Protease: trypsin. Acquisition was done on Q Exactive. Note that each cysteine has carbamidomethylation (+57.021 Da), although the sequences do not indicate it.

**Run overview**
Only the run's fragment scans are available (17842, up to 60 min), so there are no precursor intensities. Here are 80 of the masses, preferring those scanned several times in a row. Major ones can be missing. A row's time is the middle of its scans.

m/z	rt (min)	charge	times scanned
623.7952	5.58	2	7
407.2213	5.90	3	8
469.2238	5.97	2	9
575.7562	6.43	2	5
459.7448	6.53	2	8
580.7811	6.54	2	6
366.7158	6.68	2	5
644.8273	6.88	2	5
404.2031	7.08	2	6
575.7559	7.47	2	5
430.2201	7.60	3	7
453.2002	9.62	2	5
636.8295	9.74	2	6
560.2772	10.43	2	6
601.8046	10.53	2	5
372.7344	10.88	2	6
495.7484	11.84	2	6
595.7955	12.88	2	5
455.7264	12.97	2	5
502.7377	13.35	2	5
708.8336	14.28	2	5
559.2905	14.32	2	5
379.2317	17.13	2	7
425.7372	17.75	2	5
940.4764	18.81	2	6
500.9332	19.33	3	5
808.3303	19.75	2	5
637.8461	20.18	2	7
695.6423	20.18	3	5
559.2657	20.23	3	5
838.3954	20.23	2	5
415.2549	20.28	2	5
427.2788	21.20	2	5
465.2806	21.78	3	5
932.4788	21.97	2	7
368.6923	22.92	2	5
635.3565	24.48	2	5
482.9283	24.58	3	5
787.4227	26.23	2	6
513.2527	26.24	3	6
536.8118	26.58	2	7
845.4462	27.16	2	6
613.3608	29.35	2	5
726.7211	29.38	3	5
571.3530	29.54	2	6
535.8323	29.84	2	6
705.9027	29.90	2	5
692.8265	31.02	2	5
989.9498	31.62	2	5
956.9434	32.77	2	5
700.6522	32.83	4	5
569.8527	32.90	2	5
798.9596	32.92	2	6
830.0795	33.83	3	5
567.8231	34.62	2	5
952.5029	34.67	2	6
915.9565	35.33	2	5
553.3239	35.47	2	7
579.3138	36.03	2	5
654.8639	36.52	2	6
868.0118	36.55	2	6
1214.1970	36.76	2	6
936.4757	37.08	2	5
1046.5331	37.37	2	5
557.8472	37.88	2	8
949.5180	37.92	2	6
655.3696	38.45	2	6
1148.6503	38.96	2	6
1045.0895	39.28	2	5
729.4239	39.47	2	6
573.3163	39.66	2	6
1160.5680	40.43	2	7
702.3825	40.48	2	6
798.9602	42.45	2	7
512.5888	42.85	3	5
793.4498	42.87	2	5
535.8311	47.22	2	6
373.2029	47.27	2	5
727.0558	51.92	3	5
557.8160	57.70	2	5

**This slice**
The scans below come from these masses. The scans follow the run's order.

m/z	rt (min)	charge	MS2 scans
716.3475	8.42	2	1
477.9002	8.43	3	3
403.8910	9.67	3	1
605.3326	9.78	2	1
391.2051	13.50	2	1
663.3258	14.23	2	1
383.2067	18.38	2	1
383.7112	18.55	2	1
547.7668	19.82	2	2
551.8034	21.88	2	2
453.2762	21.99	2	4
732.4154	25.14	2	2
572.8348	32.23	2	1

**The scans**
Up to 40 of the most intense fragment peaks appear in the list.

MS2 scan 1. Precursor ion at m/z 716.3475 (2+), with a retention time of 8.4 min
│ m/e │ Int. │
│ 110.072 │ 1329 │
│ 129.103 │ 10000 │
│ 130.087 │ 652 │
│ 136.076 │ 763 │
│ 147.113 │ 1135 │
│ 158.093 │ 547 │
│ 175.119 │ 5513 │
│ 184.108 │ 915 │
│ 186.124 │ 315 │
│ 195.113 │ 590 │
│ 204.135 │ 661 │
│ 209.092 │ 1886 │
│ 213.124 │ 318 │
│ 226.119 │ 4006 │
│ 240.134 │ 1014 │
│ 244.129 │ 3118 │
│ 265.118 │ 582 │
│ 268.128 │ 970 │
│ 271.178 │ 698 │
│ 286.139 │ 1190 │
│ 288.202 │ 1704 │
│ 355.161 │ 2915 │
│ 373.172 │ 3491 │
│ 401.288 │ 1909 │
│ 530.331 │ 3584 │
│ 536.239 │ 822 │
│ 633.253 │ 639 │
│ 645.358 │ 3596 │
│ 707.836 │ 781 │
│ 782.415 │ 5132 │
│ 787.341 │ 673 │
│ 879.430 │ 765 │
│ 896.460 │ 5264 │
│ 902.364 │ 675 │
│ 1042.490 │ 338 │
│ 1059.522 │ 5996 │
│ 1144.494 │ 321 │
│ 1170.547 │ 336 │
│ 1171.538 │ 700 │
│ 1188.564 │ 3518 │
Candidates, best first:
* DKEYNHDEIIR (high, 99%)
Peak annotations: y8 = 1059.522, y1 = 175.119, y7 = 896.460, y6 = 782.415, b2-H2O = 226.119, y5 = 645.358, y4 = 530.331, y9 = 1188.564, b3 = 373.172, b2 = 244.129, b3-H2O = 355.161, y3 = 401.288, y2 = 288.202, imm H = 110.072, b4 = 536.239, precursor-NH3++ = 707.836, y7-NH3 = 879.430, imm Y = 136.076, y9-NH3 = 1171.538, y2-NH3 = 271.178, b7 = 902.364, b6 = 787.341, b5-NH3 = 633.253, y1-NH3 = 158.093, y8-NH3 = 1042.490, y9-H2O = 1170.547, b9 = 1144.494

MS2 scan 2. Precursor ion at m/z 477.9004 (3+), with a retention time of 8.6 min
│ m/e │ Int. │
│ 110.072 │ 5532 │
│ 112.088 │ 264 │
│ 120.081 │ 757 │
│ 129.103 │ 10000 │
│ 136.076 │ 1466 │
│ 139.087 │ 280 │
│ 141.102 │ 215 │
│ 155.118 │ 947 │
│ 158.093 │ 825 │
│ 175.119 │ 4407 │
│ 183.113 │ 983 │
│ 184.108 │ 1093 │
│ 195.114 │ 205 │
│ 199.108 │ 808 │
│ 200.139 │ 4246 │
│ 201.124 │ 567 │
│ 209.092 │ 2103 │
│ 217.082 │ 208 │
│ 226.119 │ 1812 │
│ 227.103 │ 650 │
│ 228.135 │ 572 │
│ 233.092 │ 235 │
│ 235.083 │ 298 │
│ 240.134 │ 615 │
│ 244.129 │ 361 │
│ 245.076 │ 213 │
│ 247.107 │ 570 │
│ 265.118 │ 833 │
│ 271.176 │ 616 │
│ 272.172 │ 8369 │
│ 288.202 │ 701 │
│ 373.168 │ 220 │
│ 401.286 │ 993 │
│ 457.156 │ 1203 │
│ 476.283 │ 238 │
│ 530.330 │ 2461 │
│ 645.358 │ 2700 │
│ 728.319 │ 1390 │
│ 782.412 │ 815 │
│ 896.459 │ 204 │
The same neutral mass as scan 1, at another charge and at about the same time. Shared peaks include scan 1's b3, y1, y2, y3, y4, y5, y6 and y7.
Candidates, best first:
* DKEYNHDEIIR (fairly high, 95%)
Peak annotations: imm H = 110.072, y1 = 175.119, y5 = 645.358, y4 = 530.330, b2-H2O = 226.119, imm Y = 136.076, y3 = 401.286, y1-NH3 = 158.093, y6 = 782.412, y2 = 288.202, b2-NH3 = 227.103, y2-NH3 = 271.176, b2 = 244.129, imm R-NH3 = 112.088, b3 = 373.168, y7 = 896.459

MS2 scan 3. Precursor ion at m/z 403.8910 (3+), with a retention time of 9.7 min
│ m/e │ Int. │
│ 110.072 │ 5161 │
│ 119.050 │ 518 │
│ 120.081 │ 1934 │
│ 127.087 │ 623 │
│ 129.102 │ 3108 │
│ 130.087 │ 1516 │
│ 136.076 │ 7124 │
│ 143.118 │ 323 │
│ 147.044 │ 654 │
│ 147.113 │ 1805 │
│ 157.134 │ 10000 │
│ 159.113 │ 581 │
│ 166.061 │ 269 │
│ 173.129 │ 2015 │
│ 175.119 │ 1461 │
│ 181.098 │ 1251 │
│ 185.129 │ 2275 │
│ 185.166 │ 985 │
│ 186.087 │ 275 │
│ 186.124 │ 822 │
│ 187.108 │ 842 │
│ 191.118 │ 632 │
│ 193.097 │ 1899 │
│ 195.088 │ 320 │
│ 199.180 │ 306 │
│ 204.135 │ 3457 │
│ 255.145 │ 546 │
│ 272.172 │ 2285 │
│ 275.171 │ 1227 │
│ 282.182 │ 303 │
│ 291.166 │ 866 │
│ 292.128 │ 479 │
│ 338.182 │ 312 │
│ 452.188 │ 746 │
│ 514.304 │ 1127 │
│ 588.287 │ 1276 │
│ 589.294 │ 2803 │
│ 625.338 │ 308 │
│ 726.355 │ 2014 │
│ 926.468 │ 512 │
Candidates, best first:
* ALVSIHGQEAGK (high, 99%)
Peak annotations: a2 = 157.134, imm H = 110.072, y2 = 204.135, y1-H2O = 129.102, y6 = 589.294, b2 = 185.129, y7 = 726.355, y1 = 147.113, y1-NH3 = 130.087, y3 = 275.171, y2-NH3 = 187.108, y2-H2O = 186.124, int. HGQE = 452.188, y9 = 926.468, int. HG = 195.088, int. SIH = 338.182, int. GQ = 186.087

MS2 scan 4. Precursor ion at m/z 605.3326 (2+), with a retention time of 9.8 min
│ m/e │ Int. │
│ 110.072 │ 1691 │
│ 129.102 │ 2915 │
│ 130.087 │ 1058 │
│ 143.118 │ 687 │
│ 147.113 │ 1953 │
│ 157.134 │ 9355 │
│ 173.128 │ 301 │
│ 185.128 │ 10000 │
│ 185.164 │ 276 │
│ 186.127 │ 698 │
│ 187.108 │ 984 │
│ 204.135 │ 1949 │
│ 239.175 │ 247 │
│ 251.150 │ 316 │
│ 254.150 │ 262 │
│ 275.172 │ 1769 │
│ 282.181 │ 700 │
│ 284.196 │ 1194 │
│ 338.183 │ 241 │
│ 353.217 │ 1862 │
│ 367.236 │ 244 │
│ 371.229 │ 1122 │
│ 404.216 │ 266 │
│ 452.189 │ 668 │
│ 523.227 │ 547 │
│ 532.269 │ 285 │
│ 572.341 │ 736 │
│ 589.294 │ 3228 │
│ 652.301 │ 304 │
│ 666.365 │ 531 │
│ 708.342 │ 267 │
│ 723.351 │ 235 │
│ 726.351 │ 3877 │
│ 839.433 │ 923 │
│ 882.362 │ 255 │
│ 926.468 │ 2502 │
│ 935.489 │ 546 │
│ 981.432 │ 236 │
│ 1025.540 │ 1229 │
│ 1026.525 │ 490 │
Same neutral mass as scan 3, at another charge and at about the same time. Shared peaks include that scan's b2, y1, y2, y3, y6, y7 and y9.
Candidates, best first:
* ALVSIHGQEAGK (high, 99%)
Peak annotations: b2 = 185.128, a2 = 157.134, y7 = 726.351, y6 = 589.294, y1-H2O = 129.102, y9 = 926.468, y1 = 147.113, y2 = 204.135, b4-H2O = 353.217, y3 = 275.172, imm H = 110.072, y10 = 1025.540, b3 = 284.196, b4 = 371.229, y1-NH3 = 130.087, y2-NH3 = 187.108, y8 = 839.433, int. HGQE = 452.189, b9 = 935.489, int. IH = 251.150, y5 = 532.269, y7-H2O = 708.342, y4 = 404.216, int. SIH = 338.183

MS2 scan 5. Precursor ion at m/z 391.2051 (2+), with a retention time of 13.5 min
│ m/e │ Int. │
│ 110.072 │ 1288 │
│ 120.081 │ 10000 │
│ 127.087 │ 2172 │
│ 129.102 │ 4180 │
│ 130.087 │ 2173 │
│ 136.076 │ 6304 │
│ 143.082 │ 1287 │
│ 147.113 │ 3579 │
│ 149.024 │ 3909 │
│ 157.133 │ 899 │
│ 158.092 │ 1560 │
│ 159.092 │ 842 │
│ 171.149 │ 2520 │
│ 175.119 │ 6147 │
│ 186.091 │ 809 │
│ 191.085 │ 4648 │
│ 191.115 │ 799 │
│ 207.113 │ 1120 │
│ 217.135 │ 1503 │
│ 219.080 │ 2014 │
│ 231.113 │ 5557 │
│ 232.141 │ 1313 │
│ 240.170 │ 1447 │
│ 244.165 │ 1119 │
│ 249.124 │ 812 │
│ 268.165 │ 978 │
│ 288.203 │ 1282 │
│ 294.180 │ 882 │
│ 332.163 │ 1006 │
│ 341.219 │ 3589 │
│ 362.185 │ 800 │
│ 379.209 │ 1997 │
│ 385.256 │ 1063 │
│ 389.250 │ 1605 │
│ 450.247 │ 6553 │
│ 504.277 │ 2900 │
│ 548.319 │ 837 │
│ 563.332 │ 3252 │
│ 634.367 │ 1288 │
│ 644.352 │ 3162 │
Candidates, best first:
* M(ox)AIAFGR (high, 99%)
Peak annotations: imm F = 120.081, y4 = 450.247, y1 = 175.119, a2 = 191.085, y5 = 563.332, b2 = 219.080, y3 = 379.209, y1-NH3 = 158.092, y2 = 232.141, y6 = 634.367, b3 = 332.163, b3-CH4SO = 268.165, y3-NH3 = 362.185

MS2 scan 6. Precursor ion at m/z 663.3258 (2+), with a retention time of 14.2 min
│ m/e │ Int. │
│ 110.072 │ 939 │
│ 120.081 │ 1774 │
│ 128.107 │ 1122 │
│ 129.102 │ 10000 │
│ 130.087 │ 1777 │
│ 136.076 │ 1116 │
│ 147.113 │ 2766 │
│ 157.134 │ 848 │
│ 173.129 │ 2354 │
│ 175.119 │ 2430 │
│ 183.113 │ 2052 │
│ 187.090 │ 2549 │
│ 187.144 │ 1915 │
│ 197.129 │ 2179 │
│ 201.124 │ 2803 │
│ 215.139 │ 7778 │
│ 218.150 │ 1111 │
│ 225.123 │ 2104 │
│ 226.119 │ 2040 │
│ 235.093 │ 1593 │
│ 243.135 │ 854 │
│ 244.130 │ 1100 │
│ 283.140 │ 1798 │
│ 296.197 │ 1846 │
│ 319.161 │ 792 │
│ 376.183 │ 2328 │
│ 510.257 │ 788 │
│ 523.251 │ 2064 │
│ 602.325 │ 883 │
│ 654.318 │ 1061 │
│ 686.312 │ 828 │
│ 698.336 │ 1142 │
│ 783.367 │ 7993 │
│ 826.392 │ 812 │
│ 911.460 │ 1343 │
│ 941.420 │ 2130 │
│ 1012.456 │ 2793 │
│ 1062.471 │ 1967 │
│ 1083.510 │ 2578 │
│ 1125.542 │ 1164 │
Candidates, best first:
* VTLADQSTYEAK (fairly high, 90%)
Peak annotations: y1-H2O = 129.102, b2 = 201.124, y9 = 1012.456, y1 = 147.113, a2 = 173.129, y8 = 941.420, b2-H2O = 183.113, b3-H2O = 296.197, y1-NH3 = 130.087, y10 = 1125.542, y6 = 698.336, imm Y = 136.076, y2 = 218.150, y7 = 826.392, y4 = 510.257

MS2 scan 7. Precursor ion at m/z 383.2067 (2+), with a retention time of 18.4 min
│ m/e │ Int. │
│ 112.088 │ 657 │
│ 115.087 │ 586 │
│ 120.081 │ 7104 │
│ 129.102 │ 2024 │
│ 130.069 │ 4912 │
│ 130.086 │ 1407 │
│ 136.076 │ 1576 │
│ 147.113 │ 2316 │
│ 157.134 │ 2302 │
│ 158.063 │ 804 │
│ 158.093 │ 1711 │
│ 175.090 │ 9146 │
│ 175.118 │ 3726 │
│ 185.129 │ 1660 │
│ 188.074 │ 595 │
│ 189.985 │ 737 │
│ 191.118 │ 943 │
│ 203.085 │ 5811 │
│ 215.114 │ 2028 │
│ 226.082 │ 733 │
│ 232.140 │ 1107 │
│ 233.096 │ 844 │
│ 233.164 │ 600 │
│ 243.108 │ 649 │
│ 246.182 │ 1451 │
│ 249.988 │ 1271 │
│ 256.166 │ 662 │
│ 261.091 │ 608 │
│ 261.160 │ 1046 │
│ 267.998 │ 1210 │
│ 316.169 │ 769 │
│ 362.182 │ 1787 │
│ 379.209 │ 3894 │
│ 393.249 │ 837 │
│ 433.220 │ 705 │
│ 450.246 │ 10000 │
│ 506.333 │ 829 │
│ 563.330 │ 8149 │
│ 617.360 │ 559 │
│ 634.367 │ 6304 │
Relative to scan 5, this peptide measures about 16.00 Da lighter. Shared peaks include that scan's y1, y2, y3, y4, y5 and y6. Moved by the same mass: that scan's b2 to 203.085, b3 to 316.169.
Candidates, best first:
* MAIAFGR (high, 99%)
Peak annotations: y4 = 450.246, a2 = 175.090, y5 = 563.330, imm F = 120.081, y6 = 634.367, b2 = 203.085, y3 = 379.209, y1 = 175.118, int. AI-CO = 157.134, y2-NH3 = 215.114, y3-NH3 = 362.182, y1-NH3 = 158.093, int. AI = 185.129, y2 = 232.140, b3 = 316.169, y4-NH3 = 433.220, int. AIA = 256.166, imm R-NH3 = 112.088

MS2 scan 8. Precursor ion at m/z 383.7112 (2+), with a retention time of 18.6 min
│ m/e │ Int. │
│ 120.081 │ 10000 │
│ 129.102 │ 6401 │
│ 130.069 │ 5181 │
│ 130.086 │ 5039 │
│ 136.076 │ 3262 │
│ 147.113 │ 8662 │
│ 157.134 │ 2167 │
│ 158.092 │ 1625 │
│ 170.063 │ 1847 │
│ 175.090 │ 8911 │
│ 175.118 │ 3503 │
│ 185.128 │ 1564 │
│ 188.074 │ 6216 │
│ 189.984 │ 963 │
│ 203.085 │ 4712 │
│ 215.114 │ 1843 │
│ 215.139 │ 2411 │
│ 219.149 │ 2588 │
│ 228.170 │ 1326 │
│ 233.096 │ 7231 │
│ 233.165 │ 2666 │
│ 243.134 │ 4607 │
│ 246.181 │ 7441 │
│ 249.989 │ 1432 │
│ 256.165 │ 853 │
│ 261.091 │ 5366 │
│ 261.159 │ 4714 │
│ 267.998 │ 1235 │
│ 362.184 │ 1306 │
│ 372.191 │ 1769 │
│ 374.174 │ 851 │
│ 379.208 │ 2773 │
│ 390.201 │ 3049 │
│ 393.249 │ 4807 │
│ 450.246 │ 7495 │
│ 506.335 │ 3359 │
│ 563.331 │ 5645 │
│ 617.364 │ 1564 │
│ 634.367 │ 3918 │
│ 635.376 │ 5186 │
Candidates, best first:
* MAIAFGR picked at isotope +1 (high, 99%)
Peak annotations: imm F = 120.081, a2 = 175.090, y4 = 450.246, y5 = 563.331, b2 = 203.085, y6 = 634.367, y1 = 175.118, y3 = 379.208, y2-NH3 = 215.114, y1-NH3 = 158.092, y3-NH3 = 362.184, int. AIA = 256.165

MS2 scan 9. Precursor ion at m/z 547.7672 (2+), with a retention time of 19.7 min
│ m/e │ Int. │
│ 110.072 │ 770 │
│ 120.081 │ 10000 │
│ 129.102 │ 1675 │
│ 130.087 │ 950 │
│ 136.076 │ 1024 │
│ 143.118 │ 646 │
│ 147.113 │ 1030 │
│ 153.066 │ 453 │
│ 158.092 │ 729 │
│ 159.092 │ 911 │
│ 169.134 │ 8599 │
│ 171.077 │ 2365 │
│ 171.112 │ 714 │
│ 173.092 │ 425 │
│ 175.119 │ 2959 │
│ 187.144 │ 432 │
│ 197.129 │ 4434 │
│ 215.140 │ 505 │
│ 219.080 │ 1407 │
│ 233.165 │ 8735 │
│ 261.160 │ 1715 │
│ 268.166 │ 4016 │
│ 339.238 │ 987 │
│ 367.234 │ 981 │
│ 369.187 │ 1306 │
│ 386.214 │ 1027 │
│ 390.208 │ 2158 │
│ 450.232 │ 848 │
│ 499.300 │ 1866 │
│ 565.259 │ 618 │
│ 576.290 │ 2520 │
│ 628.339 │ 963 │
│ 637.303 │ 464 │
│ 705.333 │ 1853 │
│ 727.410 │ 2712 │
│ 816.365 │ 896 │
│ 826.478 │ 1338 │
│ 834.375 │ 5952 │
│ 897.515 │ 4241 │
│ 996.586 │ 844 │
Candidates, best first: no peptide assigned

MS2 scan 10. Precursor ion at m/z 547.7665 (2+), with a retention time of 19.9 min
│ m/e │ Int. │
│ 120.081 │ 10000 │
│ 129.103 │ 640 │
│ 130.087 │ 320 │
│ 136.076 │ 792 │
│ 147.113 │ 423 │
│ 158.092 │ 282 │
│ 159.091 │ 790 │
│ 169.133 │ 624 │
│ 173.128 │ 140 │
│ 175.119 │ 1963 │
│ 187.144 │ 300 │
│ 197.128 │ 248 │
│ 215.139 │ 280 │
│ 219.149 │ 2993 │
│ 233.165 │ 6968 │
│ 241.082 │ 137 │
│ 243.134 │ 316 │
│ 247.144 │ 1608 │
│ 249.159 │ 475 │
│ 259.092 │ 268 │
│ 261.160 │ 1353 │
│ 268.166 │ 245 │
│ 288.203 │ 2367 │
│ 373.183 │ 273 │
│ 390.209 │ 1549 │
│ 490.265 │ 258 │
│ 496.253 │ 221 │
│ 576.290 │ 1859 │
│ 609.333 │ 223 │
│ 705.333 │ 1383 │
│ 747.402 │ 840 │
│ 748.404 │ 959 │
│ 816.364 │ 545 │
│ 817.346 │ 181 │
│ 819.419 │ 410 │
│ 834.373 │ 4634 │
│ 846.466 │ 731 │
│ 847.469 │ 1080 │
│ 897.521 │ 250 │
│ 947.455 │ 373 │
Candidates, best first: unidentified

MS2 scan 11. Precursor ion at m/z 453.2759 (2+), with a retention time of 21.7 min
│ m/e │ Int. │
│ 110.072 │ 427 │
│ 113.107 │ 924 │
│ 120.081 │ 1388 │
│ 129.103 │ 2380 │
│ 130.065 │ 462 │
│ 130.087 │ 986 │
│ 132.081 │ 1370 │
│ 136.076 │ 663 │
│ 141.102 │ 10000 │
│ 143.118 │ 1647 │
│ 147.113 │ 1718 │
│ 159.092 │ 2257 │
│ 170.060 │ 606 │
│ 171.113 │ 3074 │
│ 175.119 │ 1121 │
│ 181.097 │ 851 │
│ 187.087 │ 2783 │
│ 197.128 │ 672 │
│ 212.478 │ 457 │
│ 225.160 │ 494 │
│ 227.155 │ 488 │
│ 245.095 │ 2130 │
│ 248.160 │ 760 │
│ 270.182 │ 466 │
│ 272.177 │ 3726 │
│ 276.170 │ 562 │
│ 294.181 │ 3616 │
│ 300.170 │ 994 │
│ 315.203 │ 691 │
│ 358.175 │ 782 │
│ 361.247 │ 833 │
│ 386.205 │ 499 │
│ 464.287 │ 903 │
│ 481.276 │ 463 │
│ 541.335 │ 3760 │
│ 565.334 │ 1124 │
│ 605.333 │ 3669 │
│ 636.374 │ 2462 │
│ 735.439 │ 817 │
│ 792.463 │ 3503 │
Candidates, best first:
* LTQVGIFK (fairly high, 85%)
Peak annotations: y2 = 294.181, y7 = 792.463, y1-H2O = 129.103, y1 = 147.113, imm F = 120.081, y1-NH3 = 130.087, y4 = 464.287, a3 = 315.203, b2-H2O = 197.128, y2-H2O = 276.170, int. TQVG = 386.205, int. VGI = 270.182, b5-H2O = 481.276

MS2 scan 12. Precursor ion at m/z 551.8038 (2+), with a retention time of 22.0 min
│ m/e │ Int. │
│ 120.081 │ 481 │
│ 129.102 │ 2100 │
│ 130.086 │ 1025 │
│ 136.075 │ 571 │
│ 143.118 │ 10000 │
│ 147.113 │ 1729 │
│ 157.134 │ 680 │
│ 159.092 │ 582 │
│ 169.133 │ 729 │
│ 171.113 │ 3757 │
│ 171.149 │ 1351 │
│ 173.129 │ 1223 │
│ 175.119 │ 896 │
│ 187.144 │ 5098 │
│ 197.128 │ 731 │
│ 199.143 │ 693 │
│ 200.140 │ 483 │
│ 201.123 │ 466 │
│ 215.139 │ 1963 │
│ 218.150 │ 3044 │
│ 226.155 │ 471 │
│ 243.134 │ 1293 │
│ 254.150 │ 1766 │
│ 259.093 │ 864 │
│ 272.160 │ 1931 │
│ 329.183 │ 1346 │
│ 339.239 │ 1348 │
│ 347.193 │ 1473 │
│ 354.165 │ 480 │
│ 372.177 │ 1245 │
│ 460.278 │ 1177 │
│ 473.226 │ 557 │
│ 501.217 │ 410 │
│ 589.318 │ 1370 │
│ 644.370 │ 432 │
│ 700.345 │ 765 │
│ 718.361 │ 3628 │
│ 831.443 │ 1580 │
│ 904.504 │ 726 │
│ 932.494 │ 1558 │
Candidates, best first:
* GLTLEEIEAK (high, 99%)
Peak annotations: a2 = 143.118, int. LT-CO = 187.144, b2 = 171.113, y6 = 718.361, y2 = 218.150, y1-H2O = 129.102, int. LT = 215.139, b3 = 272.160, b3-H2O = 254.150, y1 = 147.113, y7 = 831.443, y8 = 932.494, y3 = 347.193, y5 = 589.318, y3-H2O = 329.183, int. LE = 243.134, int. LEE = 372.177, y4 = 460.278, y1-NH3 = 130.086, int. EE = 259.093, y6-H2O = 700.345, int. LT-H2O = 197.128, int. TLEE = 473.226, y2-H2O = 200.140, int. LEE-H2O = 354.165, y2-NH3 = 201.123, int. EEIE = 501.217

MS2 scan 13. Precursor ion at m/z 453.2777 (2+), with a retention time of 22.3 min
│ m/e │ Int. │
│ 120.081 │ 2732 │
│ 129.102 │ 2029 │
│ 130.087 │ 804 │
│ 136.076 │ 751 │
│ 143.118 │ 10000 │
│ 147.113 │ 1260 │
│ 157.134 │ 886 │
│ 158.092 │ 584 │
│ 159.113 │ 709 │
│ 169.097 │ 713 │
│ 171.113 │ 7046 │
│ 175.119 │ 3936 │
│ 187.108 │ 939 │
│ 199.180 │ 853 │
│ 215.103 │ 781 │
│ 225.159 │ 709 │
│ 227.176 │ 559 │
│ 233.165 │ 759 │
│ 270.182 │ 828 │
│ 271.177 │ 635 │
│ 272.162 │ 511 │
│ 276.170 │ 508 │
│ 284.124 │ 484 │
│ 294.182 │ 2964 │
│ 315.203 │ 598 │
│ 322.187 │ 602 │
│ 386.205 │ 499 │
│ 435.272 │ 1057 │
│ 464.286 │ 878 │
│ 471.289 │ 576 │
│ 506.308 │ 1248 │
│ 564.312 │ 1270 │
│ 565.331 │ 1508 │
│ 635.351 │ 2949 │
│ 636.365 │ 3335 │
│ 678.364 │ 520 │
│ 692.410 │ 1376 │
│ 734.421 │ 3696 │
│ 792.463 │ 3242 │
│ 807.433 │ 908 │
Same precursor as scan 11. Recurring here: scan 11's y1, y2, y4 and y7.
Candidates, best first:
* LTQVGIFK (fairly high, 85%)
Peak annotations: y7 = 792.463, y2 = 294.182, imm F = 120.081, y1-H2O = 129.102, y1 = 147.113, y4 = 464.286, y1-NH3 = 130.087, a3 = 315.203, y2-H2O = 276.170

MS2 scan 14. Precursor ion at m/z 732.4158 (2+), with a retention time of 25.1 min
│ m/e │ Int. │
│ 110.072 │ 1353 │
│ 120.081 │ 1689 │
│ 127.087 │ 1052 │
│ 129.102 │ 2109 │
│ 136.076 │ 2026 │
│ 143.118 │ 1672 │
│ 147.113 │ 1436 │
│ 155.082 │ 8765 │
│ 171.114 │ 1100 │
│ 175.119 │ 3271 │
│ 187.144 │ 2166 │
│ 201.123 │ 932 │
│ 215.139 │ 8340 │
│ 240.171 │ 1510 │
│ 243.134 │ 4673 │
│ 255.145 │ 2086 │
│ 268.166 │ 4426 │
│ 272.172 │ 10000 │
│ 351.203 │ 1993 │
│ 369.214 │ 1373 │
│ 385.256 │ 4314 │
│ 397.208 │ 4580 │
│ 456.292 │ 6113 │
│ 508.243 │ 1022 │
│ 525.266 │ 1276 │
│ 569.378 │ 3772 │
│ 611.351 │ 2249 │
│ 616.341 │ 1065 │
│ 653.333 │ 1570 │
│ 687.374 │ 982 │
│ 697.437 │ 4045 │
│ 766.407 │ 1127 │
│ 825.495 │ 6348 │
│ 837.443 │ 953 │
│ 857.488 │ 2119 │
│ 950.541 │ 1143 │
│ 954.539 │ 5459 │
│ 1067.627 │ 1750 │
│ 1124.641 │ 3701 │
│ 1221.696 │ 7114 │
Candidates, best first:
* IEPGLEQQIALPR (high, 99%)
Peak annotations: y2 = 272.172, int. PG = 155.082, a2 = 215.139, y11 = 1221.696, y7 = 825.495, y4 = 456.292, y8 = 954.539, b2 = 243.134, b4 = 397.208, int. PGL = 268.166, y3 = 385.256, y6 = 697.437, y5 = 569.378, y10 = 1124.641, y1 = 175.119, y11++ = 611.351, y2-NH3 = 255.145, y9 = 1067.627, int. GL-CO = 143.118, a4 = 369.214, int. PGLEQ = 525.266, int. GL = 171.114, int. PG-CO = 127.087

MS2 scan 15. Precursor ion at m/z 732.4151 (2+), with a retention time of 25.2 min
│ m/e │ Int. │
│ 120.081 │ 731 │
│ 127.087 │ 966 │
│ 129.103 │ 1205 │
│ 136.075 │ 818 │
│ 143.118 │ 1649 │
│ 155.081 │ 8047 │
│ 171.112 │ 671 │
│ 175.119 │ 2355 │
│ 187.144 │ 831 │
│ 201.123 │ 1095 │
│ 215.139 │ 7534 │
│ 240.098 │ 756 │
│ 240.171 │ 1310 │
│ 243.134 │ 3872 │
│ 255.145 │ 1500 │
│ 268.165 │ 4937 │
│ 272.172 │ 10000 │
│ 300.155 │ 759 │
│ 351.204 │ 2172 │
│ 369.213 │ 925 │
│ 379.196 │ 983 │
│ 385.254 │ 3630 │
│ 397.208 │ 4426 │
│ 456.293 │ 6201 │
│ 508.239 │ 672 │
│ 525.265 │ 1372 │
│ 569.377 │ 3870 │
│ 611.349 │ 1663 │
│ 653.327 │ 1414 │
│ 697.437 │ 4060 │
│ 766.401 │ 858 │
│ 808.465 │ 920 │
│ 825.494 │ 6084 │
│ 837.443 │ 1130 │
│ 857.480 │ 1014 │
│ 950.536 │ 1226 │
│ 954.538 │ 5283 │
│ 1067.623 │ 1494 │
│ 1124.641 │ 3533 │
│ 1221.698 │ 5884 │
The same precursor as scan 14 and at about the same time. Recurring here: scan 14's y5, y6, y7, y8, y9, y10, y11 and y11++.
Candidates, best first:
* IEPGLEQQIALPR (high, 99%)
Peak annotations: y2 = 272.172, int. PG = 155.081, a2 = 215.139, y4 = 456.293, y7 = 825.494, y11 = 1221.698, y8 = 954.538, int. PGL = 268.165, b4 = 397.208, y6 = 697.437, b2 = 243.134, y5 = 569.377, y3 = 385.254, y10 = 1124.641, y1 = 175.119, y11++ = 611.349, int. GL-CO = 143.118, y2-NH3 = 255.145, y9 = 1067.623, int. PGLEQQ = 653.327, int. PGLEQ = 525.265, b4-H2O = 379.196, int. PG-CO = 127.087, a4 = 369.213, y7-NH3 = 808.465, int. GLE = 300.155, int. GL = 171.112

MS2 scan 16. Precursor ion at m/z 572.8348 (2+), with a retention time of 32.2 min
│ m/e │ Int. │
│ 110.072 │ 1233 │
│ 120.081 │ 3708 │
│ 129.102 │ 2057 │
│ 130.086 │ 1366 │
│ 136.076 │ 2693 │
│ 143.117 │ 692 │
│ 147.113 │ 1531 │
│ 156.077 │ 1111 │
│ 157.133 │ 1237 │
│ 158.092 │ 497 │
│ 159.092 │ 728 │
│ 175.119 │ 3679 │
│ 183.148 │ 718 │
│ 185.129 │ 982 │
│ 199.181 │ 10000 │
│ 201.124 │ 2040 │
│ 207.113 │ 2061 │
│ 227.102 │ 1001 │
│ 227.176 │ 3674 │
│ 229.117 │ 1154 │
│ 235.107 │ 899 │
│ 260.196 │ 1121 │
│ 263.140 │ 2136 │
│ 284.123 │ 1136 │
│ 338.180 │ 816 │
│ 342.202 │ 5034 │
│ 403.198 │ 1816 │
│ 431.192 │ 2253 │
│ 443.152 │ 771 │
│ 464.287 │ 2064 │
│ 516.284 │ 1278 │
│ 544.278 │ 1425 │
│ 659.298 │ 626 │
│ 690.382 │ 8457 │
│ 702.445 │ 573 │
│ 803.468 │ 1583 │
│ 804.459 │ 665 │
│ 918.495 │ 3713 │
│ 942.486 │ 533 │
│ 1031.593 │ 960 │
Candidates, best first:
* ILDIPEGFLK (high, 99%)
Peak annotations: a2 = 199.181, y6 = 690.382, b3 = 342.202, y8 = 918.495, imm F = 120.081, b2 = 227.176, int. PEGF = 431.192, y4 = 464.287, y1-H2O = 129.102, int. LD-CO = 201.124, y7 = 803.468, y1 = 147.113, int. PEGFL = 544.278, y1-NH3 = 130.086, int. LD = 229.117, int. PEG = 284.123, y2 = 260.196, int. PE = 227.102

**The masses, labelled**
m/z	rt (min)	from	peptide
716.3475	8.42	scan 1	DKEYNHDEIIR
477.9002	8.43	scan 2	DKEYNHDEIIR
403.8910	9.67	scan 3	ALVSIHGQEAGK
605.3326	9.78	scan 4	ALVSIHGQEAGK
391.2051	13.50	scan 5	M(ox)AIAFGR
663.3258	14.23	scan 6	VTLADQSTYEAK
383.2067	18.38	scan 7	MAIAFGR
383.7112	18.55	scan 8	MAIAFGR picked at isotope +1
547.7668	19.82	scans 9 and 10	unlabelled
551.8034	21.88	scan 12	GLTLEEIEAK
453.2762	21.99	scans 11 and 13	LTQVGIFK
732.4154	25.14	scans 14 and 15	IEPGLEQQIALPR
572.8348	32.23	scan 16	ILDIPEGFLK